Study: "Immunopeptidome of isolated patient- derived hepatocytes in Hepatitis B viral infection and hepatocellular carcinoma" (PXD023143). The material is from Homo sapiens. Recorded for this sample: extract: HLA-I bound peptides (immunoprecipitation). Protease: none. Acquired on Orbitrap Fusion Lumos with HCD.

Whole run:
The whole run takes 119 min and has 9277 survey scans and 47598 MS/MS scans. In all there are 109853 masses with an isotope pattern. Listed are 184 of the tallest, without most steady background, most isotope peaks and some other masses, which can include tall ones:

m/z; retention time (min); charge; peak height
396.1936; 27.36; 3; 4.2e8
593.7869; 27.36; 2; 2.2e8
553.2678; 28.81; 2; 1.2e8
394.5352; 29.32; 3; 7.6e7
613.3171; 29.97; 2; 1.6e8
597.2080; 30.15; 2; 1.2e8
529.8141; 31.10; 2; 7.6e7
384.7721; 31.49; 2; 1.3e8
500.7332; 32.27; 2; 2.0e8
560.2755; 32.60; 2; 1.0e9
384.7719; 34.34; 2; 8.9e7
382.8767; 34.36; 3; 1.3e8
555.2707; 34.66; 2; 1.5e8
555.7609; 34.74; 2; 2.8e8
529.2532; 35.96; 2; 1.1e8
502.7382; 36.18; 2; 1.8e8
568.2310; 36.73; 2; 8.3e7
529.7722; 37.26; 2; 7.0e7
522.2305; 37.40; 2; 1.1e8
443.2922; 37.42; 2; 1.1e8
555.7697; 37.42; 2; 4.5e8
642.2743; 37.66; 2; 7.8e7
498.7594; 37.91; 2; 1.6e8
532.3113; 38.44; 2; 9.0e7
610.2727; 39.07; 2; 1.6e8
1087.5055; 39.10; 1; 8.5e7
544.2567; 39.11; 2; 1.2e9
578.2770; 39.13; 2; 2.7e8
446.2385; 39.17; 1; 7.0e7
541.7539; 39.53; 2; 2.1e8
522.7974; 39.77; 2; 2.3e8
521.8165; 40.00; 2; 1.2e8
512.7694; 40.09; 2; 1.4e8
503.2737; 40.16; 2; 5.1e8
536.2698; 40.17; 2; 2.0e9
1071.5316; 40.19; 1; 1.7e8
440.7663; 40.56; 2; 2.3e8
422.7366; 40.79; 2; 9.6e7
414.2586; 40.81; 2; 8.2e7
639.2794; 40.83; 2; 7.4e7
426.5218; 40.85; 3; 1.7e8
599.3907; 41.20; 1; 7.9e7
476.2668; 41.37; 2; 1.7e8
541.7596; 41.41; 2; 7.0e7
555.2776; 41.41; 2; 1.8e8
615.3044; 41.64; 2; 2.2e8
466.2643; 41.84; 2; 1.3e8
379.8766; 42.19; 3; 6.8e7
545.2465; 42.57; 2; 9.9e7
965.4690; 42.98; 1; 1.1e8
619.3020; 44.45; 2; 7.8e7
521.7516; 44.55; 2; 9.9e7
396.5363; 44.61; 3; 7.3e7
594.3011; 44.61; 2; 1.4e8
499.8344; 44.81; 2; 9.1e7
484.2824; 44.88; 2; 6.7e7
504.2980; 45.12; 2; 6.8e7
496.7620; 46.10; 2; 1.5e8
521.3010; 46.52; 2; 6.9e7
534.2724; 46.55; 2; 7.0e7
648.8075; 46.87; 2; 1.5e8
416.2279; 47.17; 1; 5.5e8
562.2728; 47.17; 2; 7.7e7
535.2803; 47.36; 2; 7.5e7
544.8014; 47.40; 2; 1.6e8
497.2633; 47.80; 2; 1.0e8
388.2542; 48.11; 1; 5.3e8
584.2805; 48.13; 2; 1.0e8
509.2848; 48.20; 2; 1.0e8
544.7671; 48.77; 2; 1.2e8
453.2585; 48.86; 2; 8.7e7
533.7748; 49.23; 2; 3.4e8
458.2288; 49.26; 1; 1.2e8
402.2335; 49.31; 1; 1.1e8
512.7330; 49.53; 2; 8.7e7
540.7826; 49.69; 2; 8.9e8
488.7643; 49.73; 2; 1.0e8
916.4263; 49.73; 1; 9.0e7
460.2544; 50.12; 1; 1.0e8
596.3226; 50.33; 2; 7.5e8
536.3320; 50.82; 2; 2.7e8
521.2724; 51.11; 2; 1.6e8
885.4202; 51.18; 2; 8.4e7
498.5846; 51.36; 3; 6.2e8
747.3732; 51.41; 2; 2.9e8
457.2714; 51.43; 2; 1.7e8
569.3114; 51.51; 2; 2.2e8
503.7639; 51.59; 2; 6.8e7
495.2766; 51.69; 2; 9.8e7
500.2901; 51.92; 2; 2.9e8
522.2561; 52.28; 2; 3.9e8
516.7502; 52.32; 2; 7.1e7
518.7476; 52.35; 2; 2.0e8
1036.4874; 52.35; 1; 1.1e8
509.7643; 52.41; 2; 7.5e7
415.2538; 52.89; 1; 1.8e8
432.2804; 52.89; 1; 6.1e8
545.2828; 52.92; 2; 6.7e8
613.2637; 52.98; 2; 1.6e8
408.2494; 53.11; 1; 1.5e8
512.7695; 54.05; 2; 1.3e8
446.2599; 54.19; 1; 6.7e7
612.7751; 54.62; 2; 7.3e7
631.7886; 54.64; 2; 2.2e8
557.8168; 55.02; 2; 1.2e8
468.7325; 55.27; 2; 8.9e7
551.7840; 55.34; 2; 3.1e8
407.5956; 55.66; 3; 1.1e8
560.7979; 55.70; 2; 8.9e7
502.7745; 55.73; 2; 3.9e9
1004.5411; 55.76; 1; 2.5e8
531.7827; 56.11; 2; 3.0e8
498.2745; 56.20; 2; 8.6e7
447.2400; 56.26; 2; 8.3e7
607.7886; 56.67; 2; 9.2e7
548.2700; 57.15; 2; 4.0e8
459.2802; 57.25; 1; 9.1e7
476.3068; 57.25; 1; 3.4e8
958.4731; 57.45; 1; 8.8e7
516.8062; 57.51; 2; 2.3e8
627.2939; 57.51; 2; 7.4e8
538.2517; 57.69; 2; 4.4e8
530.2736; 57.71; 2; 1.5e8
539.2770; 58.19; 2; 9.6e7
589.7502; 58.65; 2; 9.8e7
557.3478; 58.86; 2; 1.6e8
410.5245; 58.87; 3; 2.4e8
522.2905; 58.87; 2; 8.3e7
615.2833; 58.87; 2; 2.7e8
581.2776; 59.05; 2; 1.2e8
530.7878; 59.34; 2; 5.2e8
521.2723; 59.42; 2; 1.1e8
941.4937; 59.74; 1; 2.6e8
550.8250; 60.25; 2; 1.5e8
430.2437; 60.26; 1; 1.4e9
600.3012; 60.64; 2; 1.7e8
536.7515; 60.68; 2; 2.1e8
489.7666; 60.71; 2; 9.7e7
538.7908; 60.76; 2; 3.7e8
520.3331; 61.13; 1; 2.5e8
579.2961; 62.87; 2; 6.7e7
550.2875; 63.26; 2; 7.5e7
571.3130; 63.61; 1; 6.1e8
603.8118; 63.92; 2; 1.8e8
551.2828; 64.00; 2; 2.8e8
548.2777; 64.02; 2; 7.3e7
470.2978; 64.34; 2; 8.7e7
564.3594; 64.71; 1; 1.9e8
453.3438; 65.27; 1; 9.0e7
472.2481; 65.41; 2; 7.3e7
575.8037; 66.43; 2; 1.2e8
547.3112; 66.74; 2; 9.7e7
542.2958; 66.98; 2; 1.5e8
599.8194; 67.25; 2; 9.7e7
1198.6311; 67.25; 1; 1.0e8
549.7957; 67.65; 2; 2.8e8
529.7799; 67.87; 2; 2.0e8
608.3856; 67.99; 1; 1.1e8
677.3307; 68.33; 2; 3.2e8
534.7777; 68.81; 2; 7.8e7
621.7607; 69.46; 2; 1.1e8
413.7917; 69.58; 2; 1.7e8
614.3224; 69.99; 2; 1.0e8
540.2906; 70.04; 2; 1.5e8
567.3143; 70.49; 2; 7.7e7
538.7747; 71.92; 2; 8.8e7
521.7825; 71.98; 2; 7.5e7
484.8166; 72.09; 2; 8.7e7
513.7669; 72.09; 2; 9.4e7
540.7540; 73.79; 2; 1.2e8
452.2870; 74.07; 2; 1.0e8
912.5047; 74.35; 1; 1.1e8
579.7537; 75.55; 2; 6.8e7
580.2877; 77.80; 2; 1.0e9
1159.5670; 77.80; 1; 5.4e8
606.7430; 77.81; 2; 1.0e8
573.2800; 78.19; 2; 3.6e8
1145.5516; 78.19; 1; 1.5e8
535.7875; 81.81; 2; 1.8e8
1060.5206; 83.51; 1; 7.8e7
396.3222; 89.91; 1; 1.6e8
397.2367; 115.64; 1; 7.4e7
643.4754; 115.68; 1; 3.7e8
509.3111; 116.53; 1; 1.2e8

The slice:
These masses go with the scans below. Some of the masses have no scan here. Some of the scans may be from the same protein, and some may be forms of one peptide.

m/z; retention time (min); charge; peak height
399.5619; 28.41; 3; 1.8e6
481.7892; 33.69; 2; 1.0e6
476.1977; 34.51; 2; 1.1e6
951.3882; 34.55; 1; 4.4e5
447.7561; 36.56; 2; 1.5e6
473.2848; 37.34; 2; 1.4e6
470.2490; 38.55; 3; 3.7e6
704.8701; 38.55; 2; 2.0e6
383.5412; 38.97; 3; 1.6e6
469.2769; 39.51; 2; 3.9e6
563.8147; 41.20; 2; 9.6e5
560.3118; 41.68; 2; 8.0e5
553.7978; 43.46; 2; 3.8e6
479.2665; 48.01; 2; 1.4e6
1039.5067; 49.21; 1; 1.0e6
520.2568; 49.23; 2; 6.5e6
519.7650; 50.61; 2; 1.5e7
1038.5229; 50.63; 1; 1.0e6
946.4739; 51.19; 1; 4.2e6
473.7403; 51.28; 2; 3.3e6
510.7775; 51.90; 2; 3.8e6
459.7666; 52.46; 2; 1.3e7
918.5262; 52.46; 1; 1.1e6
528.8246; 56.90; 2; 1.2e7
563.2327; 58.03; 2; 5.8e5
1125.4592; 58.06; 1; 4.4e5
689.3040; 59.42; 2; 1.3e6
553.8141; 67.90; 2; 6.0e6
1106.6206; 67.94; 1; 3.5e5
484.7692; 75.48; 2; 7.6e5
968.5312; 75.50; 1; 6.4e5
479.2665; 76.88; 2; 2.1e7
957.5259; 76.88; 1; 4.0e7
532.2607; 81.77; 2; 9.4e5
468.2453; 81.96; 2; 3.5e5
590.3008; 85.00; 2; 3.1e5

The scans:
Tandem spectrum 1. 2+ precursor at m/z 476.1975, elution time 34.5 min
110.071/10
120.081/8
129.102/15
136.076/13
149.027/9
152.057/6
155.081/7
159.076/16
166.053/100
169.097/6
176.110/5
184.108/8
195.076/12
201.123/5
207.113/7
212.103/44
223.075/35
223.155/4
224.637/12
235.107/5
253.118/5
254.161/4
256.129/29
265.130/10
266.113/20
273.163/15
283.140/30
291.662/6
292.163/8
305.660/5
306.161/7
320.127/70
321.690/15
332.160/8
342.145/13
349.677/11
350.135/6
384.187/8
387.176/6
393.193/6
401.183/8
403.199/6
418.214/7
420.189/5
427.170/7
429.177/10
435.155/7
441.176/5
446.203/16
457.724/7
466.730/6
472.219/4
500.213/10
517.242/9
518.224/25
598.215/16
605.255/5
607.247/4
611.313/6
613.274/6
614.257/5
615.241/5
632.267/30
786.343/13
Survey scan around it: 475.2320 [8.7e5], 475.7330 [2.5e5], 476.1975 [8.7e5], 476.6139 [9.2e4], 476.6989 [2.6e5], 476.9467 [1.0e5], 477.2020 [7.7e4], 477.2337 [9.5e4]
Marked peaks: 166.053 -> y(1)+; 223.075 -> y(2)+; 320.127 -> y(3)+; 435.155 -> y(4)+; 212.103 -> b(2)+; 283.140 -> b(3)+; 446.203 -> b(4)+; 517.242 -> b(5)+; 632.267 -> b(6)+; 786.343 -> b(8)+; 159.076 -> y(2)-CH4SO+; 256.129 -> y(3)-CH4SO+; 605.255 -> y(6)-CH4SO+; 195.076 -> b(2)-NH3+; 265.130 -> b(3)-H2O+; 266.113 -> b(3)-NH3+; 429.177 -> b(4)-NH3+; 500.213 -> b(5)-NH3+; 614.257 -> b(6)-H2O+; 615.241 -> b(6)-NH3+; 184.108 -> a(2)+; 155.081 -> int PG; 169.097 -> int PA; 207.113 -> int AY-CO; 235.107 -> int AY; 332.160 -> int PAY; 350.135 -> int YAD; 403.199 -> int PAYA; 518.224 -> int PAYAD; 136.076 -> Y immonium
Top hit: NPAYADPGM(ox)
Confidence: 99%
From: Protein GUCD1 (GUCD1, Q96NT3)

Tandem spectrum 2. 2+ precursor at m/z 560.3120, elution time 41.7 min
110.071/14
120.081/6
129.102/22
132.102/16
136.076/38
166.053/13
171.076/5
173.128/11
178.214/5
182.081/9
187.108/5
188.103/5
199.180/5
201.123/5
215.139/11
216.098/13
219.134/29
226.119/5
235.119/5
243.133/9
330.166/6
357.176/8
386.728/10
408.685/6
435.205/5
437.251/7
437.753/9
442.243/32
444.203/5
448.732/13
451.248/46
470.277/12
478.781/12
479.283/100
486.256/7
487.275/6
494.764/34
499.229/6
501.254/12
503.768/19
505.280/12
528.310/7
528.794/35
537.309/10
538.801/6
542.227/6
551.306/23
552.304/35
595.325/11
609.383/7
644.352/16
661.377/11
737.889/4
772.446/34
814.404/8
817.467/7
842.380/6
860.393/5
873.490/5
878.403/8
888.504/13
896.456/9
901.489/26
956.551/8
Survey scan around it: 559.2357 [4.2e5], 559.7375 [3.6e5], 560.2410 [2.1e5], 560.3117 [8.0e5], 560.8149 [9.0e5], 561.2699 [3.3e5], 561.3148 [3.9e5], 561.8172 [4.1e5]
Marked peaks: 132.102 -> y(1)+; 219.134 -> y(2)+; 956.551 -> y(8)+; 478.781 -> y(8)++; 644.352 -> b(5)+; 772.446 -> b(6)+; 386.728 -> b(6)++; 901.489 -> b(7)+; 451.248 -> b(7)++; 494.764 -> b(8)++; 201.123 -> y(2)-H2O+; 330.166 -> y(3)-H2O+; 442.243 -> b(7)-H2O++; 486.256 -> b(8)-NH3++; 873.490 -> a(7)+; 551.306 -> p-H2O++; 609.383 -> int PRINK; 136.076 -> Y immonium
Top hit: YPRINKESL
Confidence: 99%
From: UTP--glucose-1-phosphate uridylyltransferase (UGP2, Q16851)

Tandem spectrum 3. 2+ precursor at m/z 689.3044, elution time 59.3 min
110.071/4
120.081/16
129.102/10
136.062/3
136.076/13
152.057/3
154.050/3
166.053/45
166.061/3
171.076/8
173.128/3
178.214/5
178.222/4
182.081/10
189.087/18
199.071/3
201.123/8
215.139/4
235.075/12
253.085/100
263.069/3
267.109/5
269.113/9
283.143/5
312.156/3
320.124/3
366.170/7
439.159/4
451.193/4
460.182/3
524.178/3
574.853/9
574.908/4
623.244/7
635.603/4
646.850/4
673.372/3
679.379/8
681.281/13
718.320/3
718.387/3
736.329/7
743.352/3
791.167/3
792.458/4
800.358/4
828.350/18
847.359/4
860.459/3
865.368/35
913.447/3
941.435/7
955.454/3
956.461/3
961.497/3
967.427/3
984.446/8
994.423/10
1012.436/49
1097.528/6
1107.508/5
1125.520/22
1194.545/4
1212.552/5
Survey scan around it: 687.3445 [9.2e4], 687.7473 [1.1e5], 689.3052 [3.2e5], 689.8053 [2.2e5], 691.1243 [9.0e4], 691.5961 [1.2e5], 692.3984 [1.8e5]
Marked peaks: 166.053 -> y(1)+; 253.085 -> y(2)+; 366.170 -> y(3)+; 451.193 -> b(4)+; 623.244 -> b(6)+; 736.329 -> b(7)+; 865.368 -> b(8)+; 1012.436 -> b(9)+; 1125.520 -> b(10)+; 1212.552 -> b(11)+; 189.087 -> y(2)-CH4SO+; 235.075 -> y(2)-H2O+; 718.320 -> b(7)-H2O+; 847.359 -> b(8)-H2O+; 994.423 -> b(9)-H2O+; 1107.508 -> b(10)-H2O+; 1194.545 -> b(11)-H2O+; 984.446 -> a(9)+; 1097.528 -> a(10)+; 173.128 -> int IS-CO; 201.123 -> int IS; 267.109 -> int HE; 439.159 -> int HEGD; 110.071 -> H immonium; 120.081 -> F immonium
Top hit: SPHEGDLEFISM(ox)
Confidence: 99%
From: Serine/threonine-protein kinase VRK3 (VRK3, Q8IV63)

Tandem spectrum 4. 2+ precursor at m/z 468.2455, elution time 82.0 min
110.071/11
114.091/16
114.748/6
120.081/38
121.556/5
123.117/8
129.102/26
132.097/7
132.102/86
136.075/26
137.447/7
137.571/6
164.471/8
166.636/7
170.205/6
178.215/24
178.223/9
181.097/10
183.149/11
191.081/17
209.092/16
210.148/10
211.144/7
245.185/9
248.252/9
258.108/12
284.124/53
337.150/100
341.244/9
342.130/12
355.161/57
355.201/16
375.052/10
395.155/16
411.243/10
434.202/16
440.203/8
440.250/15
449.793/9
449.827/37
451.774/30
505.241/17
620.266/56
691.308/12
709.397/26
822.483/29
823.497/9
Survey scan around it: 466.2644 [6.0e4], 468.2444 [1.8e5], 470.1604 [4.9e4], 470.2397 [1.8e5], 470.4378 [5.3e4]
Marked peaks: 132.102 -> y(1)+; 245.185 -> y(2)+; 209.092 -> b(2)+; 337.150 -> b(3)+; 434.202 -> b(4)+; 505.241 -> b(5)+; 620.266 -> b(6)+; 691.308 -> b(7)+; 114.091 -> y(1)-H2O+; 191.081 -> b(2)-H2O+; 181.097 -> a(2)+; 258.108 -> int ADA; 284.124 -> int PAD; 355.161 -> int PADA
Top hit: (pyro)-QPQPADALL
Confidence: 99%
From: NACHT, LRR and PYD domains-containing protein 1 (NLRP1, Q9C000)

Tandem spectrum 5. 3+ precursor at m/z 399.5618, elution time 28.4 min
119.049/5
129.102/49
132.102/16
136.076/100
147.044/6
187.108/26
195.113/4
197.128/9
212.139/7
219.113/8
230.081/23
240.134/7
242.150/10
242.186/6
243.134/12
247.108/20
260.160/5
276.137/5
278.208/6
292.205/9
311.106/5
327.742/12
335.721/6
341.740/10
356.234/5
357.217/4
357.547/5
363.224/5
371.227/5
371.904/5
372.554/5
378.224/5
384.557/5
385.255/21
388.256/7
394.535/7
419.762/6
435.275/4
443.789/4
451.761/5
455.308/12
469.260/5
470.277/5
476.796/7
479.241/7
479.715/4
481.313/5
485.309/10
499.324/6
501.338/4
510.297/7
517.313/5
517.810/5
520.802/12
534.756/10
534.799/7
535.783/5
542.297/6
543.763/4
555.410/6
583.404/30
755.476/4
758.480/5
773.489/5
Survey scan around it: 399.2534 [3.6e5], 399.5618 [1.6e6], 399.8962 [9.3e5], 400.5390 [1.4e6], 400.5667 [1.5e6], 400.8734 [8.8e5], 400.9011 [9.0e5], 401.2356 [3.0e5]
Marked peaks: 132.102 -> y(1)+; 260.160 -> y(2)+; 388.256 -> y(3)+; 501.338 -> y(4)+; 758.480 -> y(6)+; 443.789 -> y(7)++; 517.313 -> y(8)++; 311.106 -> b(2)+; 469.260 -> b(7)++; 242.150 -> y(2)-H2O+; 243.134 -> y(2)-NH3+; 371.227 -> y(3)-NH3+; 435.275 -> y(7)-NH3++; 485.309 -> y(8)-CH4SO++; 247.108 -> b(2)-CH4SO+; 499.324 -> int KEKL; 136.076 -> Y immonium
Top hit: YM(ox)KEKLKQL
Confidence: 99%
From: General vesicular transport factor p115 (USO1, O60763)

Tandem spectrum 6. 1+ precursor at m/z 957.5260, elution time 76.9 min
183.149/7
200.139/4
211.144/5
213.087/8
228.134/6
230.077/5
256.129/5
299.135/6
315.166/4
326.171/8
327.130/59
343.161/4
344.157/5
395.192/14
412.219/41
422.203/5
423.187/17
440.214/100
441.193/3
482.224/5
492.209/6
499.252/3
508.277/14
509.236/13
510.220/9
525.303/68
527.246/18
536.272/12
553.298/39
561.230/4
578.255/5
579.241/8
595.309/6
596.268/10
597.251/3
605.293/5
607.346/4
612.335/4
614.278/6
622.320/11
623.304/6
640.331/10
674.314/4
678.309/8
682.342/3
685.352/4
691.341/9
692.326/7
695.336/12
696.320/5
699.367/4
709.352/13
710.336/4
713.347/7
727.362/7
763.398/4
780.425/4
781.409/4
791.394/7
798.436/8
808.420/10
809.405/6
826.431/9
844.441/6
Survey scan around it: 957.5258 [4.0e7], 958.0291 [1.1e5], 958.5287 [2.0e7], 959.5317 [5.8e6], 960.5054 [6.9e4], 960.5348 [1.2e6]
Marked peaks: 844.441 -> y(8)+; 211.144 -> b(2)+; 326.171 -> b(3)+; 440.214 -> b(4)+; 553.298 -> b(5)+; 640.331 -> b(6)+; 727.362 -> b(7)+; 826.431 -> b(8)+; 422.203 -> b(4)-H2O+; 423.187 -> b(4)-NH3+; 536.272 -> b(5)-NH3+; 622.320 -> b(6)-H2O+; 623.304 -> b(6)-NH3+; 709.352 -> b(7)-H2O+; 710.336 -> b(7)-NH3+; 808.420 -> b(8)-H2O+; 809.405 -> b(8)-NH3+; 183.149 -> a(2)+; 412.219 -> a(4)+; 525.303 -> a(5)+; 612.335 -> a(6)+; 699.367 -> a(7)+; 798.436 -> a(8)+; 315.166 -> int NIS; 327.130 -> int PDN; 343.161 -> int DNI; 527.246 -> int PDNIS; 614.278 -> int PDNISS
Top hit: LPDNISSVL
Confidence: 99%
From: UTP--glucose-1-phosphate uridylyltransferase (UGP2, Q16851)

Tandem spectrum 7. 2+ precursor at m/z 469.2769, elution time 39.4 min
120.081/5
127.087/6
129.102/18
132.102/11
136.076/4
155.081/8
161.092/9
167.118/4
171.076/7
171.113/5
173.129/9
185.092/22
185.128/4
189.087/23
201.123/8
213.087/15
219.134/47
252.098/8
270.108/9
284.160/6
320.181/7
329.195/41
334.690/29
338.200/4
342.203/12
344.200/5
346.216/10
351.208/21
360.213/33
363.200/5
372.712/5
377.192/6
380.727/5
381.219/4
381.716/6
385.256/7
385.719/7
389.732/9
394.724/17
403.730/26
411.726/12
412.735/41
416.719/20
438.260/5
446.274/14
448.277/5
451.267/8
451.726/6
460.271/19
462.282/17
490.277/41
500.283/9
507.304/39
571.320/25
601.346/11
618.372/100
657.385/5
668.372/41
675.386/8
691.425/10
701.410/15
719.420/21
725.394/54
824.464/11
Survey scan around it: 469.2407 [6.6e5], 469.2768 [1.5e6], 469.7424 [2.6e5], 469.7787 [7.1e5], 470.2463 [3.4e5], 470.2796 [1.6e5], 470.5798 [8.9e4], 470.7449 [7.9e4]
Marked peaks: 132.102 -> y(1)+; 219.134 -> y(2)+; 320.181 -> y(3)+; 448.277 -> y(4)+; 377.192 -> b(3)+; 490.277 -> b(4)+; 618.372 -> b(5)+; 719.420 -> b(6)+; 360.213 -> b(6)++; 403.730 -> b(7)++; 201.123 -> y(2)-H2O+; 601.346 -> b(5)-NH3+; 701.410 -> b(6)-H2O+; 351.208 -> b(6)-H2O++; 394.724 -> b(7)-H2O++; 462.282 -> a(4)+; 691.425 -> a(6)+; 460.271 -> p-H2O++; 136.076 -> Y immonium
Top hit: RGYLKTSL
Confidence: 99%
From: Dysferlin (DYSF, O75923)

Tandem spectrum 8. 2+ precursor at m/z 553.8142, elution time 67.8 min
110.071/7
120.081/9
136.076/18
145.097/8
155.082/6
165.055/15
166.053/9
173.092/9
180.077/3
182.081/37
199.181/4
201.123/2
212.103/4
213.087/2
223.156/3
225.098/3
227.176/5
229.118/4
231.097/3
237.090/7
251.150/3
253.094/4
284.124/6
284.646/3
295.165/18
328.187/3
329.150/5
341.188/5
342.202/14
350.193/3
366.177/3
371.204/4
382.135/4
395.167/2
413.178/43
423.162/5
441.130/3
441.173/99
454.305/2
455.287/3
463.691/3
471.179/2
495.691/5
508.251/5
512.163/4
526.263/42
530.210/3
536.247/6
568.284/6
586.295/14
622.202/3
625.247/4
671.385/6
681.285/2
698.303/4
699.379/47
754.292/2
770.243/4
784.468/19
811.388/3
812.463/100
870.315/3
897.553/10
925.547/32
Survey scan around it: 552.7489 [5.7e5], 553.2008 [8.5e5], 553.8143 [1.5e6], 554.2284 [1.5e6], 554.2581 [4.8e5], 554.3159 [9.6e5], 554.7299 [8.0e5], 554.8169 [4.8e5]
Marked peaks: 182.081 -> y(1)+; 295.165 -> y(2)+; 371.204 -> b(3)+; 586.295 -> b(5)+; 699.379 -> b(6)+; 350.193 -> b(6)++; 812.463 -> b(7)+; 925.547 -> b(8)+; 568.284 -> b(5)-H2O+; 284.646 -> b(5)-H2O++; 341.188 -> b(6)-H2O++; 671.385 -> a(6)+; 784.468 -> a(7)+; 897.553 -> a(8)+; 136.076 -> Y immonium
Top hit: RVDQSLLLY
Confidence: 98%
From: Queuosine-tRNA galactosyltransferase (B3GNTL1, Q67FW5)

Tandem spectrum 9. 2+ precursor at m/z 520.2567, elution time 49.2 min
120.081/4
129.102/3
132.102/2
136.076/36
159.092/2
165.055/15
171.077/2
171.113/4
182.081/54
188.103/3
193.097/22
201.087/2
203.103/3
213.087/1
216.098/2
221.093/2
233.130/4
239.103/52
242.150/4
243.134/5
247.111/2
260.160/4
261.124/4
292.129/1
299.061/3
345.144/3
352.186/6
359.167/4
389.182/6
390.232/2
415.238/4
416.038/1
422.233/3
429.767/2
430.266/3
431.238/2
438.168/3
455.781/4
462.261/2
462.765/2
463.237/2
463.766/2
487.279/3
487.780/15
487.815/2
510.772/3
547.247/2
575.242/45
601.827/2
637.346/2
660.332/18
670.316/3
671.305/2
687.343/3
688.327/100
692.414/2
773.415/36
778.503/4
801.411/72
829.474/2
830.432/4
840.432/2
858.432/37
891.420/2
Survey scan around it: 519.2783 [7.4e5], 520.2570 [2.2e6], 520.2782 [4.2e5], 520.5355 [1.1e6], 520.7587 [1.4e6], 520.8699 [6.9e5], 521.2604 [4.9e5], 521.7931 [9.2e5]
Marked peaks: 182.081 -> y(1)+; 239.103 -> y(2)+; 352.186 -> y(3)+; 359.167 -> b(3)+; 575.242 -> b(5)+; 688.327 -> b(6)+; 801.411 -> b(7)+; 858.432 -> b(8)+; 221.093 -> y(2)-H2O+; 670.316 -> b(6)-H2O+; 671.305 -> b(6)-NH3+; 547.247 -> a(5)+; 660.332 -> a(6)+; 773.415 -> a(7)+; 830.432 -> a(8)+; 171.113 -> int IG; 243.134 -> int EI; 136.076 -> Y immonium
Top hit: RSDSEIIGY
Confidence: 99%
From: General vesicular transport factor p115 (USO1, O60763)

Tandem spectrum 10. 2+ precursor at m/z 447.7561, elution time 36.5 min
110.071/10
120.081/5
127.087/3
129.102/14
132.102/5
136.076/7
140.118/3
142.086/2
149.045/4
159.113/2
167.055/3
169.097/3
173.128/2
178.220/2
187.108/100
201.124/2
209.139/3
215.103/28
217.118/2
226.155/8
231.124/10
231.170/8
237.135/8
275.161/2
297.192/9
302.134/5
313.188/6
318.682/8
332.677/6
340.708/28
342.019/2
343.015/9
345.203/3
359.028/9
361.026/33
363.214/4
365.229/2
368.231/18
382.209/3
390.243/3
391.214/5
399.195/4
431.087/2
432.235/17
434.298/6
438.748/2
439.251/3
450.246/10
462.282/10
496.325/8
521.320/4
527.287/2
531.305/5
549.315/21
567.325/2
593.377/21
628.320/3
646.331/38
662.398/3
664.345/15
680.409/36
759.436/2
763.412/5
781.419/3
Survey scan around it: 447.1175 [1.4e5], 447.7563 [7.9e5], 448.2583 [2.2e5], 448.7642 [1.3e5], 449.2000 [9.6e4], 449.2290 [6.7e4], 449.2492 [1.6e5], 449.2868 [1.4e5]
Marked peaks: 132.102 -> y(1)+; 231.170 -> y(2)+; 368.231 -> y(3)+; 496.325 -> y(4)+; 593.377 -> y(5)+; 297.192 -> y(5)++; 680.409 -> y(6)+; 340.708 -> y(6)++; 390.243 -> y(7)++; 215.103 -> b(2)+; 302.134 -> b(3)+; 527.287 -> b(5)+; 664.345 -> b(6)+; 332.677 -> b(6)++; 763.412 -> b(7)+; 382.209 -> b(7)++; 662.398 -> y(6)-H2O+; 646.331 -> b(6)-H2O+; 187.108 -> a(2)+; 438.748 -> p-H2O++; 209.139 -> int HV-CO; 226.155 -> int PK; 237.135 -> int HV; 313.188 -> int SPK; 363.214 -> int PKH; 365.229 -> int KHV; 450.246 -> int SPKH; 462.282 -> int PKHV; 110.071 -> H immonium
Top hit: DVSPKHVL
Confidence: 99%
From: Serine/threonine-protein kinase VRK3 (VRK3, Q8IV63)

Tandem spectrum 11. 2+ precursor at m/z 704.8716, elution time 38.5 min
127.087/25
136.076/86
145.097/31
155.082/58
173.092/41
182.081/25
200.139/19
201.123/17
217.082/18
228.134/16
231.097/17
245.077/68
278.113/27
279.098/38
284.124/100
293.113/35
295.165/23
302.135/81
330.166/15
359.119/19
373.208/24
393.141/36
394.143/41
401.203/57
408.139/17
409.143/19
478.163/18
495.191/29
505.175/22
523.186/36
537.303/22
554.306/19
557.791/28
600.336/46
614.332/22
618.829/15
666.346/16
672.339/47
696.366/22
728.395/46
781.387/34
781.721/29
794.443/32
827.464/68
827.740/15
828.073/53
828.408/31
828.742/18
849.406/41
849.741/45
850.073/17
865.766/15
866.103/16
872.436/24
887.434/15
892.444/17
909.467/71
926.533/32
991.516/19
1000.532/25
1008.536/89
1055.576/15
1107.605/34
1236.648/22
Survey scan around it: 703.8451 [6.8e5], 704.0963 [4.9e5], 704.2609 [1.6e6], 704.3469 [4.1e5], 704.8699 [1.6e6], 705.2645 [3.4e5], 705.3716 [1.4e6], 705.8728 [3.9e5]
Marked peaks: 182.081 -> y(1)+; 295.165 -> y(2)+; 537.303 -> y(4)+; 666.346 -> y(5)+; 794.443 -> y(6)+; 909.467 -> y(7)+; 1008.536 -> y(8)+; 1107.605 -> y(9)+; 554.306 -> y(9)++; 1236.648 -> y(10)+; 618.829 -> y(10)++; 173.092 -> b(2)+; 302.135 -> b(3)+; 401.203 -> b(4)+; 872.436 -> b(8)+; 1000.532 -> b(9)+; 557.791 -> b(10)++; 614.332 -> b(11)++; 892.444 -> y(7)-NH3+; 991.516 -> y(8)-NH3+; 155.082 -> b(2)-H2O+; 284.124 -> b(3)-H2O+; 145.097 -> a(2)+; 373.208 -> a(4)+; 200.139 -> int NL-CO; 228.134 -> int NL; 231.097 -> int TE; 330.166 -> int TEV; 136.076 -> Y immonium
Top hit: ATEVVDKEKNLY
Confidence: 99%
From: NACHT, LRR and PYD domains-containing protein 1 (NLRP1, Q9C000)

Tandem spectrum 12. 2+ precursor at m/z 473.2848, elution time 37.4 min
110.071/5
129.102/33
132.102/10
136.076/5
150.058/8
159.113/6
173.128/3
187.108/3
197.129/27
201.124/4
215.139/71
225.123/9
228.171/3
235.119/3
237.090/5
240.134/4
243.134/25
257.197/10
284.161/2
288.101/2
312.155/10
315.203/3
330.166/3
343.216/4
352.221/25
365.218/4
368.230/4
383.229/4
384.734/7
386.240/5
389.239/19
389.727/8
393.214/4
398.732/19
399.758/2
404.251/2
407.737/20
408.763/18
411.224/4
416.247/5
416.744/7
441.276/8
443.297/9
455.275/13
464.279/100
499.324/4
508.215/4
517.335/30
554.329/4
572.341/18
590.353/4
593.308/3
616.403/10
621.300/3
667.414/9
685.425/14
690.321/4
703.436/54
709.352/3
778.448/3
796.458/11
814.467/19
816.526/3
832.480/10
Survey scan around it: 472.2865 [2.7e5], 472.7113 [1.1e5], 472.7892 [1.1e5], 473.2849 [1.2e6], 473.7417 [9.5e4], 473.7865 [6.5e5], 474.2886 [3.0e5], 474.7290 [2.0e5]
Marked peaks: 132.102 -> y(1)+; 389.239 -> y(3)+; 517.335 -> y(4)+; 616.403 -> y(5)+; 703.436 -> y(6)+; 352.221 -> y(6)++; 816.526 -> y(7)+; 408.763 -> y(7)++; 243.134 -> b(2)+; 330.166 -> b(3)+; 685.425 -> b(6)+; 343.216 -> b(6)++; 814.467 -> b(7)+; 407.737 -> b(7)++; 499.324 -> y(4)-H2O+; 399.758 -> y(7)-H2O++; 225.123 -> b(2)-H2O+; 312.155 -> b(3)-H2O+; 411.224 -> b(4)-H2O+; 667.414 -> b(6)-H2O+; 796.458 -> b(7)-H2O+; 398.732 -> b(7)-H2O++; 215.139 -> a(2)+; 464.279 -> p-H2O++; 159.113 -> int SV-CO; 173.128 -> int LS-CO; 187.108 -> int SV; 201.124 -> int LS; 228.171 -> int VK; 257.197 -> int KK; 315.203 -> int SVK; 368.230 -> int KKE-H2O; 386.240 -> int KKE; 443.297 -> int SVKK
Top hit: ELSVKKEL
Confidence: 99%
From: UTP--glucose-1-phosphate uridylyltransferase (UGP2, Q16851)

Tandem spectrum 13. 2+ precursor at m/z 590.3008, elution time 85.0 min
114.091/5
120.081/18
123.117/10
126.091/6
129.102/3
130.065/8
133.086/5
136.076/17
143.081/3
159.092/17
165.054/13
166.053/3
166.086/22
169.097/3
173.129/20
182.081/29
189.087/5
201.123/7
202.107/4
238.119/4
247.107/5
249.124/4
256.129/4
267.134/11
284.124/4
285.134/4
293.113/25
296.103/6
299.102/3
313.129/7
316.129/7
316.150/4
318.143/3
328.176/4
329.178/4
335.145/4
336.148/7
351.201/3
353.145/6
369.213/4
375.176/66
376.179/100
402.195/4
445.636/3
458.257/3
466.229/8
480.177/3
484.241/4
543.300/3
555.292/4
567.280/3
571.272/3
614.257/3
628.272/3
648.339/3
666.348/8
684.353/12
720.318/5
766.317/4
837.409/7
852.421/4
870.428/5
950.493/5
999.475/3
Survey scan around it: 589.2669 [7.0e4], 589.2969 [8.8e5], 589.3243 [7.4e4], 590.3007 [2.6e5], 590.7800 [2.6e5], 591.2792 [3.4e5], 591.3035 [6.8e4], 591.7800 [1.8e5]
Marked peaks: no assignments
Top hit: not identified

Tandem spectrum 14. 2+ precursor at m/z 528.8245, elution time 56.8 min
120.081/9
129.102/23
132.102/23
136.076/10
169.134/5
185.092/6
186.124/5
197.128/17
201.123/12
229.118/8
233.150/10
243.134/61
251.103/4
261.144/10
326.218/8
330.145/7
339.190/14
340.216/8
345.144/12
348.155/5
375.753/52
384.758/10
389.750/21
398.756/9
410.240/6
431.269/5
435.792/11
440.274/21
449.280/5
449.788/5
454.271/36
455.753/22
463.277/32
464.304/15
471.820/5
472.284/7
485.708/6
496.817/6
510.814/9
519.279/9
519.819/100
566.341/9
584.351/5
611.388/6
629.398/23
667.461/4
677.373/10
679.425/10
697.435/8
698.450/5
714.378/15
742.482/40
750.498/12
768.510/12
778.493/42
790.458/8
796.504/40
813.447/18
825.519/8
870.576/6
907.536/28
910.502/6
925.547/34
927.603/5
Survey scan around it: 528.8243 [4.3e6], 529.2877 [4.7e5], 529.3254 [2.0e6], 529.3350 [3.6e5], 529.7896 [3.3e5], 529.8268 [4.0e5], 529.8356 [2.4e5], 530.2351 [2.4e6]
Marked peaks: 132.102 -> y(1)+; 261.144 -> y(2)+; 629.398 -> y(5)+; 742.482 -> y(6)+; 870.576 -> y(7)+; 435.792 -> y(7)++; 927.603 -> y(8)+; 464.304 -> y(8)++; 584.351 -> b(5)+; 697.435 -> b(6)+; 796.504 -> b(7)+; 398.756 -> b(7)++; 925.547 -> b(8)+; 463.277 -> b(8)++; 243.134 -> y(2)-H2O+; 611.388 -> y(5)-H2O+; 410.240 -> b(4)-H2O+; 566.341 -> b(5)-H2O+; 679.425 -> b(6)-H2O+; 340.216 -> b(6)-H2O++; 778.493 -> b(7)-H2O+; 389.750 -> b(7)-H2O++; 907.536 -> b(8)-H2O+; 454.271 -> b(8)-H2O++; 768.510 -> a(7)+; 519.819 -> p-H2O++; 186.124 -> int GK; 201.123 -> int VE-CO; 229.118 -> int VE
Top hit: EGKLRLVEI
Confidence: 99%
From: UTP--glucose-1-phosphate uridylyltransferase (UGP2, Q16851)

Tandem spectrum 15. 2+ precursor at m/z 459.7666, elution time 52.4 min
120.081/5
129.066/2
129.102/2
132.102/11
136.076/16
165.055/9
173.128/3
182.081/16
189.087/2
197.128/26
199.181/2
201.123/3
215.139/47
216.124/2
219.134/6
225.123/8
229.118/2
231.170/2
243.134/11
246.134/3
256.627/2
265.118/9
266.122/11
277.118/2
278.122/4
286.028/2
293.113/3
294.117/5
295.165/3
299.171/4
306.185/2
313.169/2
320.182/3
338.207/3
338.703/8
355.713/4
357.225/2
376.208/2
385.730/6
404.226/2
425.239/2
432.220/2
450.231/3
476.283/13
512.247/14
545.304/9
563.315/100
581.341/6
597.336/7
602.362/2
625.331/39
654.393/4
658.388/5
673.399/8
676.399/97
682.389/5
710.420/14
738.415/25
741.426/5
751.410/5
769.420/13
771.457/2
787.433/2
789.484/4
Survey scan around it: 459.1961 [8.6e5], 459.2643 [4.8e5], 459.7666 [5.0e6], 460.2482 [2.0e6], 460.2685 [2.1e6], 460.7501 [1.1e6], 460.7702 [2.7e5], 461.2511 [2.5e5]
Marked peaks: 132.102 -> y(1)+; 219.134 -> y(2)+; 320.182 -> y(3)+; 476.283 -> y(4)+; 563.315 -> y(5)+; 676.399 -> y(6)+; 338.703 -> y(6)++; 789.484 -> y(7)+; 243.134 -> b(2)+; 787.433 -> b(7)+; 201.123 -> y(2)-H2O+; 545.304 -> y(5)-H2O+; 658.388 -> y(6)-H2O+; 225.123 -> b(2)-H2O+; 338.207 -> b(3)-H2O+; 425.239 -> b(4)-H2O+; 581.341 -> b(5)-H2O+; 682.389 -> b(6)-H2O+; 769.420 -> b(7)-H2O+; 215.139 -> a(2)+; 189.087 -> int TS; 357.225 -> int LSR; 432.220 -> int SRTS
Top hit: ELLSRTSL
Confidence: 99%
From: Liprin-beta-1 (PPFIBP1, Q86W92) (or a close relative)

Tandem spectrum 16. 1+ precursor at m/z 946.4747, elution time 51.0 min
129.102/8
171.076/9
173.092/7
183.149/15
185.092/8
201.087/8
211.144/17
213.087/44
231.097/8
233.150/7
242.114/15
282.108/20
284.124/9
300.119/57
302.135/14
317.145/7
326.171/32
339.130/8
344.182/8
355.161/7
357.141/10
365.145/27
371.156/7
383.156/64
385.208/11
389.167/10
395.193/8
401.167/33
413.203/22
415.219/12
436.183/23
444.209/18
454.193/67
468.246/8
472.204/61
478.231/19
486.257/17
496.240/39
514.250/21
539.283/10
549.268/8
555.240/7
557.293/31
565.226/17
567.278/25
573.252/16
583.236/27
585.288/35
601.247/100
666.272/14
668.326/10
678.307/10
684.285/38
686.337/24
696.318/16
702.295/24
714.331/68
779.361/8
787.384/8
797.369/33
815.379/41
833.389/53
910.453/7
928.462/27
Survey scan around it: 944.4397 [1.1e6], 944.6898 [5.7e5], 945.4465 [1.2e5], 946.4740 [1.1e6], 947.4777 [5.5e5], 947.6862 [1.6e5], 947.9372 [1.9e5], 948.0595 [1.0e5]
Marked peaks: 233.150 -> y(2)+; 833.389 -> y(8)+; 211.144 -> b(2)+; 326.171 -> b(3)+; 413.203 -> b(4)+; 514.250 -> b(5)+; 585.288 -> b(6)+; 714.331 -> b(7)+; 815.379 -> b(8)+; 344.182 -> y(3)-H2O+; 415.219 -> y(4)-H2O+; 395.193 -> b(4)-H2O+; 496.240 -> b(5)-H2O+; 567.278 -> b(6)-H2O+; 696.318 -> b(7)-H2O+; 797.369 -> b(8)-H2O+; 183.149 -> a(2)+; 385.208 -> a(4)+; 486.257 -> a(5)+; 557.293 -> a(6)+; 686.337 -> a(7)+; 787.384 -> a(8)+; 928.462 -> p-H2O+; 282.108 -> int PDS-H2O; 284.124 -> int TAE-H2O; 300.119 -> int PDS; 302.135 -> int TAE; 389.167 -> int STAE; 401.167 -> int PDST; 472.204 -> int PDSTA; 601.247 -> int PDSTAE
Top hit: IPDSTAETL
Confidence: 99%
From: Liprin-beta-1 (PPFIBP1, Q86W92)

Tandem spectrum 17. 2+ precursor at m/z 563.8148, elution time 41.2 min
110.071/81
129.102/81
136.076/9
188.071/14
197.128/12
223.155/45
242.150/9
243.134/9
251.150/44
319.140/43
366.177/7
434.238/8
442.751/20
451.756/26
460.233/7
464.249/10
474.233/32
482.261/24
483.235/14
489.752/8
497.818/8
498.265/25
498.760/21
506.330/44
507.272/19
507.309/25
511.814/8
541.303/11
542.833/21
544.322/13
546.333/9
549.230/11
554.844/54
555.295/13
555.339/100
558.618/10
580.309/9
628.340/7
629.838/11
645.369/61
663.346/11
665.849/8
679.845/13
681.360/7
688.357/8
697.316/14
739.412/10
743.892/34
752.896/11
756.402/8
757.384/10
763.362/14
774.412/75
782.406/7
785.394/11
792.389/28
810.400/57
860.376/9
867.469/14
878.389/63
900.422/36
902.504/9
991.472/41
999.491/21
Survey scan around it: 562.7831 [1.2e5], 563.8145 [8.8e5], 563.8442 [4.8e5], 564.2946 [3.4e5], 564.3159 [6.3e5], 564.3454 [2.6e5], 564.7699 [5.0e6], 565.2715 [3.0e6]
Marked peaks: 544.322 -> y(4)+; 645.369 -> y(5)+; 774.412 -> y(6)+; 902.504 -> y(7)+; 451.756 -> y(7)++; 482.261 -> b(4)+; 739.412 -> b(6)+; 867.469 -> b(7)+; 434.238 -> b(7)++; 498.265 -> b(8)++; 242.150 -> y(2)-H2O+; 243.134 -> y(2)-NH3+; 628.340 -> y(5)-NH3+; 756.402 -> y(6)-H2O+; 757.384 -> y(6)-NH3+; 442.751 -> y(7)-H2O++; 464.249 -> b(4)-H2O+; 489.752 -> b(8)-NH3++; 197.128 -> a(2)+
Top hit: (pyro)-QLKETRQQL
Confidence: 99%
From: Pre-mRNA-splicing regulator WTAP (WTAP, Q15007)
Apparently also in the isolation window: HLDTLTEHY [z=2] - 251.150 -> b(2)+; 319.140 -> y(2)+; 366.177 -> b(3)+; 549.230 -> y(4)+; 580.309 -> b(5)+; 681.360 -> b(6)+; 763.362 -> y(6)+; 810.400 -> b(7)+; 878.389 -> y(7)+; 991.472 -> y(8)+

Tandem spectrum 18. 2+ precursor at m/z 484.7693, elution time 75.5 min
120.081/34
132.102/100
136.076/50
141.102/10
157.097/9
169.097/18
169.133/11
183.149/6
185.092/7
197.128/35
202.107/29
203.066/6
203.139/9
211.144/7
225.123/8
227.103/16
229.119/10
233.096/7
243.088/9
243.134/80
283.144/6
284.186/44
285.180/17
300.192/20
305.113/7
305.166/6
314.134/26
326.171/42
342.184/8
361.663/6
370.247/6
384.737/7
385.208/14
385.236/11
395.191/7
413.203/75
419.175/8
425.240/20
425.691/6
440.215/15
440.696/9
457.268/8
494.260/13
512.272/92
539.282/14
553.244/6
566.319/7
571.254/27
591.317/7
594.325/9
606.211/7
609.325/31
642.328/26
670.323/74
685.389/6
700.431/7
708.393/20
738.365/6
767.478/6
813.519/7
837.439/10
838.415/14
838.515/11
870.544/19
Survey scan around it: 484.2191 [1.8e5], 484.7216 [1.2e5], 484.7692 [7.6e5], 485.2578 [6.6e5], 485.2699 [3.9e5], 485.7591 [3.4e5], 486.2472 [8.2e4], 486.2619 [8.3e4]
Marked peaks: 132.102 -> y(1)+; 457.268 -> y(4)+; 185.092 -> b(2)+; 314.134 -> b(3)+; 413.203 -> b(4)+; 512.272 -> b(5)+; 609.325 -> b(6)+; 708.393 -> b(7)+; 837.439 -> b(8)+; 243.134 -> y(2)-H2O+; 395.191 -> b(4)-H2O+; 494.260 -> b(5)-H2O+; 591.317 -> b(6)-H2O+; 157.097 -> a(2)+; 385.208 -> a(4)+; 326.171 -> int PEV; 425.240 -> int PEVV
Top hit: SPEVVPVEL
Confidence: 99%
From: NACHT, LRR and PYD domains-containing protein 1 (NLRP1, Q9C000)

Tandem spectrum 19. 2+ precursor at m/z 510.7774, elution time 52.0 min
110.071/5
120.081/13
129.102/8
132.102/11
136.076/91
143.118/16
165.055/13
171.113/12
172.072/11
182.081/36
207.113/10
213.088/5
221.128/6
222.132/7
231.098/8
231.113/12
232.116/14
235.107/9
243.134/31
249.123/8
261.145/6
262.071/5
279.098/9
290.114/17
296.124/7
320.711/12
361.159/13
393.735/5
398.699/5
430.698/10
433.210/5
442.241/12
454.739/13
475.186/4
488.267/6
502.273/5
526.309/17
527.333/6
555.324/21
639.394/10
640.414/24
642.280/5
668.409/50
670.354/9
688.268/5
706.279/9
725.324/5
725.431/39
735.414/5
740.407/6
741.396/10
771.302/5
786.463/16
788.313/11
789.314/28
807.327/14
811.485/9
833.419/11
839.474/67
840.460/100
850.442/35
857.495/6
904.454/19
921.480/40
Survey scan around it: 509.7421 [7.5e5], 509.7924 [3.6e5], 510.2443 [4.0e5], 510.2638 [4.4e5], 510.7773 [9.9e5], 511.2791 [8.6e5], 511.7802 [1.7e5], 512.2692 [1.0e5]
Marked peaks: 182.081 -> y(1)+; 296.124 -> y(2)+; 735.414 -> y(6)+; 850.442 -> y(7)+; 921.480 -> y(8)+; 171.113 -> b(2)+; 442.241 -> b(4)+; 555.324 -> b(5)+; 668.409 -> b(6)+; 725.431 -> b(7)+; 839.474 -> b(8)+; 279.098 -> y(2)-NH3+; 833.419 -> y(7)-NH3+; 904.454 -> y(8)-NH3+; 143.118 -> a(2)+; 527.333 -> a(5)+; 640.414 -> a(6)+; 172.072 -> int GN; 136.076 -> Y immonium
Top hit: VADRLIGNY
Confidence: 99%
From: ATP-binding cassette sub-family G member 5 (ABCG5, Q9H222)

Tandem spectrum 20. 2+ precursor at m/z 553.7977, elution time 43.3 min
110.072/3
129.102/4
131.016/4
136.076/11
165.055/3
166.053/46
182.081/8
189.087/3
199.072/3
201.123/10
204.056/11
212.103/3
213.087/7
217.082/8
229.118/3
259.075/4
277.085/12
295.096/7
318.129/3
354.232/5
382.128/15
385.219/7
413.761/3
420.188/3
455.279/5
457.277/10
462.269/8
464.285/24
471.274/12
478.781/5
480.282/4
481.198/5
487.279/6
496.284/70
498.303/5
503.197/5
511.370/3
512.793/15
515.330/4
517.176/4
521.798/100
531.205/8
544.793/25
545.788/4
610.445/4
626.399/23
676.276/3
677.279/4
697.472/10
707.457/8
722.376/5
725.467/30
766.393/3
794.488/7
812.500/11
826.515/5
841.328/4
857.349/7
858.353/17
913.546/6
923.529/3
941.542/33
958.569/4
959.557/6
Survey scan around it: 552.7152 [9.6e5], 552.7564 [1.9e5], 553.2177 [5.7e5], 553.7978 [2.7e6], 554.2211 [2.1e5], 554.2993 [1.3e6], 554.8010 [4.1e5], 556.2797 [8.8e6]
Marked peaks: 166.053 -> y(1)+; 295.096 -> y(2)+; 382.128 -> y(3)+; 481.198 -> y(4)+; 722.376 -> y(6)+; 496.284 -> y(8)++; 229.118 -> b(2)+; 385.219 -> b(3)+; 498.303 -> b(4)+; 626.399 -> b(5)+; 725.467 -> b(6)+; 812.500 -> b(7)+; 941.542 -> b(8)+; 471.274 -> b(8)++; 277.085 -> y(2)-H2O+; 318.129 -> y(3)-CH4SO+; 464.285 -> y(8)-CH4SO++; 487.279 -> y(8)-H2O++; 707.457 -> b(6)-H2O+; 354.232 -> b(6)-H2O++; 794.488 -> b(7)-H2O+; 923.529 -> b(8)-H2O+; 462.269 -> b(8)-H2O++; 201.123 -> a(2)+; 697.472 -> a(6)+; 913.546 -> a(8)+; 521.798 -> p-CH4SO++; 544.793 -> p-H2O++; 189.087 -> int SE-CO; 199.072 -> int SE-H2O; 217.082 -> int SE; 511.370 -> int LRLK
Top hit: DLRLKVSEM(ox)
Confidence: 99%
From: Liprin-beta-1 (PPFIBP1, Q86W92)

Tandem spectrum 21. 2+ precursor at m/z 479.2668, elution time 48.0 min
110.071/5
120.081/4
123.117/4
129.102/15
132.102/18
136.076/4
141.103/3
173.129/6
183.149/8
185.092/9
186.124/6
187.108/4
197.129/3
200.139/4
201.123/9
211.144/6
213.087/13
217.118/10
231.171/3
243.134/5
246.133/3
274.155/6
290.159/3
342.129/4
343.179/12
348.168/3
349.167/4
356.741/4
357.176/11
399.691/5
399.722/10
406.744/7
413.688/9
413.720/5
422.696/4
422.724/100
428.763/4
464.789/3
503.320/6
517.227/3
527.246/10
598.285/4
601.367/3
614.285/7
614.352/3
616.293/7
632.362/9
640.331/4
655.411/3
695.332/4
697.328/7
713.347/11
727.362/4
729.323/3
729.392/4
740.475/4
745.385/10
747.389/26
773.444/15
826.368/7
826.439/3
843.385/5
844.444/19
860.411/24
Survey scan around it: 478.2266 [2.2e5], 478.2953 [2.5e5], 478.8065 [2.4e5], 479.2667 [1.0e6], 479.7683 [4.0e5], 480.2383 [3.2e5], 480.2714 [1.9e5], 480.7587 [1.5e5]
The same neutral mass as scan 6, at another charge, but 29 min earlier. Recurring here: scan 6's b(2)+, b(6)+, b(7)+, b(8)+ and y(8)+.
Marked peaks: 132.102 -> y(1)+; 231.171 -> y(2)+; 632.362 -> y(6)+; 747.389 -> y(7)+; 844.444 -> y(8)+; 211.144 -> b(2)+; 640.331 -> b(6)+; 727.362 -> b(7)+; 826.439 -> b(8)+; 614.352 -> y(6)-H2O+; 183.149 -> a(2)+
Top hit: LPDNISSVL
Confidence: 98%
From: UTP--glucose-1-phosphate uridylyltransferase (UGP2, Q16851)

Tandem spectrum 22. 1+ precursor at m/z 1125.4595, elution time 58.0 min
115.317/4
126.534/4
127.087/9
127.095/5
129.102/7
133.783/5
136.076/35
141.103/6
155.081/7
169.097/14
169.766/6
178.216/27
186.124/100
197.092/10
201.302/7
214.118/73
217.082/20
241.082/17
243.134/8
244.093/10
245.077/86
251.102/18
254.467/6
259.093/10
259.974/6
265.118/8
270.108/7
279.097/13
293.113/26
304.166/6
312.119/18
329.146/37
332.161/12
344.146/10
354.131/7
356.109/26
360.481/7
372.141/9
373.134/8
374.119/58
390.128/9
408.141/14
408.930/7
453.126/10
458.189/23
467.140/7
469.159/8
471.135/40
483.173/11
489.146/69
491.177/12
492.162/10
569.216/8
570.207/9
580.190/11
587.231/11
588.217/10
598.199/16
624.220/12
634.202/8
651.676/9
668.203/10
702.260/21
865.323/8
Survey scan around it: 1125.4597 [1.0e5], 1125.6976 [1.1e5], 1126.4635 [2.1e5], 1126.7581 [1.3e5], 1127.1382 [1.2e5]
Marked peaks: 214.118 -> b(2)+; 329.146 -> b(3)+; 458.189 -> b(4)+; 587.231 -> b(5)+; 702.260 -> b(6)+; 865.323 -> b(7)+; 243.134 -> y(2)-H2O+; 569.216 -> b(5)-H2O+; 570.207 -> b(5)-NH3+; 186.124 -> a(2)+; 344.146 -> int VDE; 356.109 -> int DEE-H2O; 374.119 -> int DEE; 390.128 -> int EDY-H2O; 408.141 -> int EDY; 489.146 -> int DEED; 136.076 -> Y immonium
Top hit: NVDEEDYEL
Confidence: 99%
From: Death effector domain-containing protein (DEDD, O75618)

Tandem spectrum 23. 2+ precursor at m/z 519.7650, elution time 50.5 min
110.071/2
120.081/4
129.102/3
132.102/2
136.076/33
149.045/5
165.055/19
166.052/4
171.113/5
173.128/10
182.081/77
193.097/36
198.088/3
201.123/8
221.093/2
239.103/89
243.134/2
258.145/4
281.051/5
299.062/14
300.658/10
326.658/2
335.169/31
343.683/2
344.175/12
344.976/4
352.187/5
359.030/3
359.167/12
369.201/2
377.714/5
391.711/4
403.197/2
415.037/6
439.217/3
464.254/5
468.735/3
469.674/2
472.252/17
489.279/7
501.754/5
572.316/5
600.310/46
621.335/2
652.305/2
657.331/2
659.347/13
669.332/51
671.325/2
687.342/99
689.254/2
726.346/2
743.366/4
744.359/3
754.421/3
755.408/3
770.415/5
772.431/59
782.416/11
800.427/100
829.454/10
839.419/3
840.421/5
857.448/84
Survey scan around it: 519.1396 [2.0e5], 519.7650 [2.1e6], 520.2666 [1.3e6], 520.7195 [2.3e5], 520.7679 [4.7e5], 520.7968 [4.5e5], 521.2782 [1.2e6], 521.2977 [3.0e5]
Marked peaks: 182.081 -> y(1)+; 239.103 -> y(2)+; 352.187 -> y(3)+; 439.217 -> y(4)+; 359.167 -> b(3)+; 472.252 -> b(4)+; 600.310 -> b(5)+; 300.658 -> b(5)++; 687.342 -> b(6)+; 344.175 -> b(6)++; 800.427 -> b(7)+; 857.448 -> b(8)+; 221.093 -> y(2)-H2O+; 669.332 -> b(6)-H2O+; 335.169 -> b(6)-H2O++; 782.416 -> b(7)-H2O+; 391.711 -> b(7)-H2O++; 840.421 -> b(8)-NH3+; 572.316 -> a(5)+; 659.347 -> a(6)+; 772.431 -> a(7)+; 829.454 -> a(8)+; 171.113 -> int LG; 173.128 -> int SL-CO; 201.123 -> int SL; 258.145 -> int SLG; 136.076 -> Y immonium
Top hit: RSDLQSLGY
Confidence: 99%
From: Serine/threonine-protein kinase VRK3 (VRK3, Q8IV63)

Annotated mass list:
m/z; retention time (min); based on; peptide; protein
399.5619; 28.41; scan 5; YM(ox)KEKLKQL; USO1
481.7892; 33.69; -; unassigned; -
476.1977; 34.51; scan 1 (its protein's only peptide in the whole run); NPAYADPGM(ox); GUCD1 (rests on one peptide)
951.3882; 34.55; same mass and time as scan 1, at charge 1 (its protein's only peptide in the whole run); NPAYADPGM(ox); GUCD1 (rests on one peptide)
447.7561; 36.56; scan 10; DVSPKHVL; VRK3
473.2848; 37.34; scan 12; ELSVKKEL; UGP2
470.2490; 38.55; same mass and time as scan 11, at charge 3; ATEVVDKEKNLY; NLRP1
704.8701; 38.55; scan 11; ATEVVDKEKNLY; NLRP1
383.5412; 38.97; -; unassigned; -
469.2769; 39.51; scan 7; RGYLKTSL; DYSF
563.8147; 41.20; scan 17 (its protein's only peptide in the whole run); (pyro)-QLKETRQQL; WTAP (rests on one peptide)
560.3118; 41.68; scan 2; YPRINKESL; UGP2
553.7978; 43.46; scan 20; DLRLKVSEM(ox); PPFIBP1
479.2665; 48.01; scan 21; LPDNISSVL; UGP2
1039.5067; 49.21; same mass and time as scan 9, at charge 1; RSDSEIIGY; USO1
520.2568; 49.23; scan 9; RSDSEIIGY; USO1
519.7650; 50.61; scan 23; RSDLQSLGY; VRK3
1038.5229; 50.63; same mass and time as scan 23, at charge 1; RSDLQSLGY; VRK3
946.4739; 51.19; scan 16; IPDSTAETL; PPFIBP1
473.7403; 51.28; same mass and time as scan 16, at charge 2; IPDSTAETL; PPFIBP1
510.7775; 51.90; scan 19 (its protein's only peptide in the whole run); VADRLIGNY; ABCG5 (rests on one peptide)
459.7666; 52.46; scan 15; ELLSRTSL; PPFIBP1 (or a close relative)
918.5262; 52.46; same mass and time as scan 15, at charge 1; ELLSRTSL; PPFIBP1 (or a close relative)
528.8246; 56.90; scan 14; EGKLRLVEI; UGP2
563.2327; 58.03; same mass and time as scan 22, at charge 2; NVDEEDYEL; DEDD
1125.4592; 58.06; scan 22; NVDEEDYEL; DEDD
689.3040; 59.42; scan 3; SPHEGDLEFISM(ox); VRK3
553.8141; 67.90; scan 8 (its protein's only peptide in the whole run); RVDQSLLLY; B3GNTL1 (rests on one peptide)
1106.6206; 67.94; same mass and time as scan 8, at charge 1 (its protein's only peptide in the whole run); RVDQSLLLY; B3GNTL1 (rests on one peptide)
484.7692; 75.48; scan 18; SPEVVPVEL; NLRP1
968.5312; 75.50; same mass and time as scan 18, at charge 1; SPEVVPVEL; NLRP1
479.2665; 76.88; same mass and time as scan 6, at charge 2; LPDNISSVL; UGP2
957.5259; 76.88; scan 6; LPDNISSVL; UGP2
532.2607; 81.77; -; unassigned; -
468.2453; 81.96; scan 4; (pyro)-QPQPADALL; NLRP1
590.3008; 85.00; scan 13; unassigned; -

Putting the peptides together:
- Scans 2, 6, 12, 14 and 21: 4 peptides of UTP--glucose-1-phosphate uridylyltransferase (UGP2, Q16851). These scans cover residues 29-36, 97-105, 193-201 and 299-307 of its 508 residues.
- Scans 3, 10 and 23: 3 peptides of Serine/threonine-protein kinase VRK3 (VRK3, Q8IV63). These scans cover residues 271-278, 348-359 and 370-378 of its 474 residues.
- Scans 4, 11 and 18: 3 peptides of NACHT, LRR and PYD domains-containing protein 1 (NLRP1, Q9C000). These scans cover residues 432-440, 1048-1056 and 1087-1098 of its 1473 residues.
- Scans 5 and 9: 2 peptides of General vesicular transport factor p115 (USO1, O60763). These scans cover residues 73-81 and 559-567 of its 962 residues.
- Scans 15, 16 and 20: 3 peptides of Liprin-beta-1 (PPFIBP1, Q86W92). These scans cover residues 74-82, 158-165 and 209-217 of its 1011 residues. 1 of the peptides could also come from a close relative.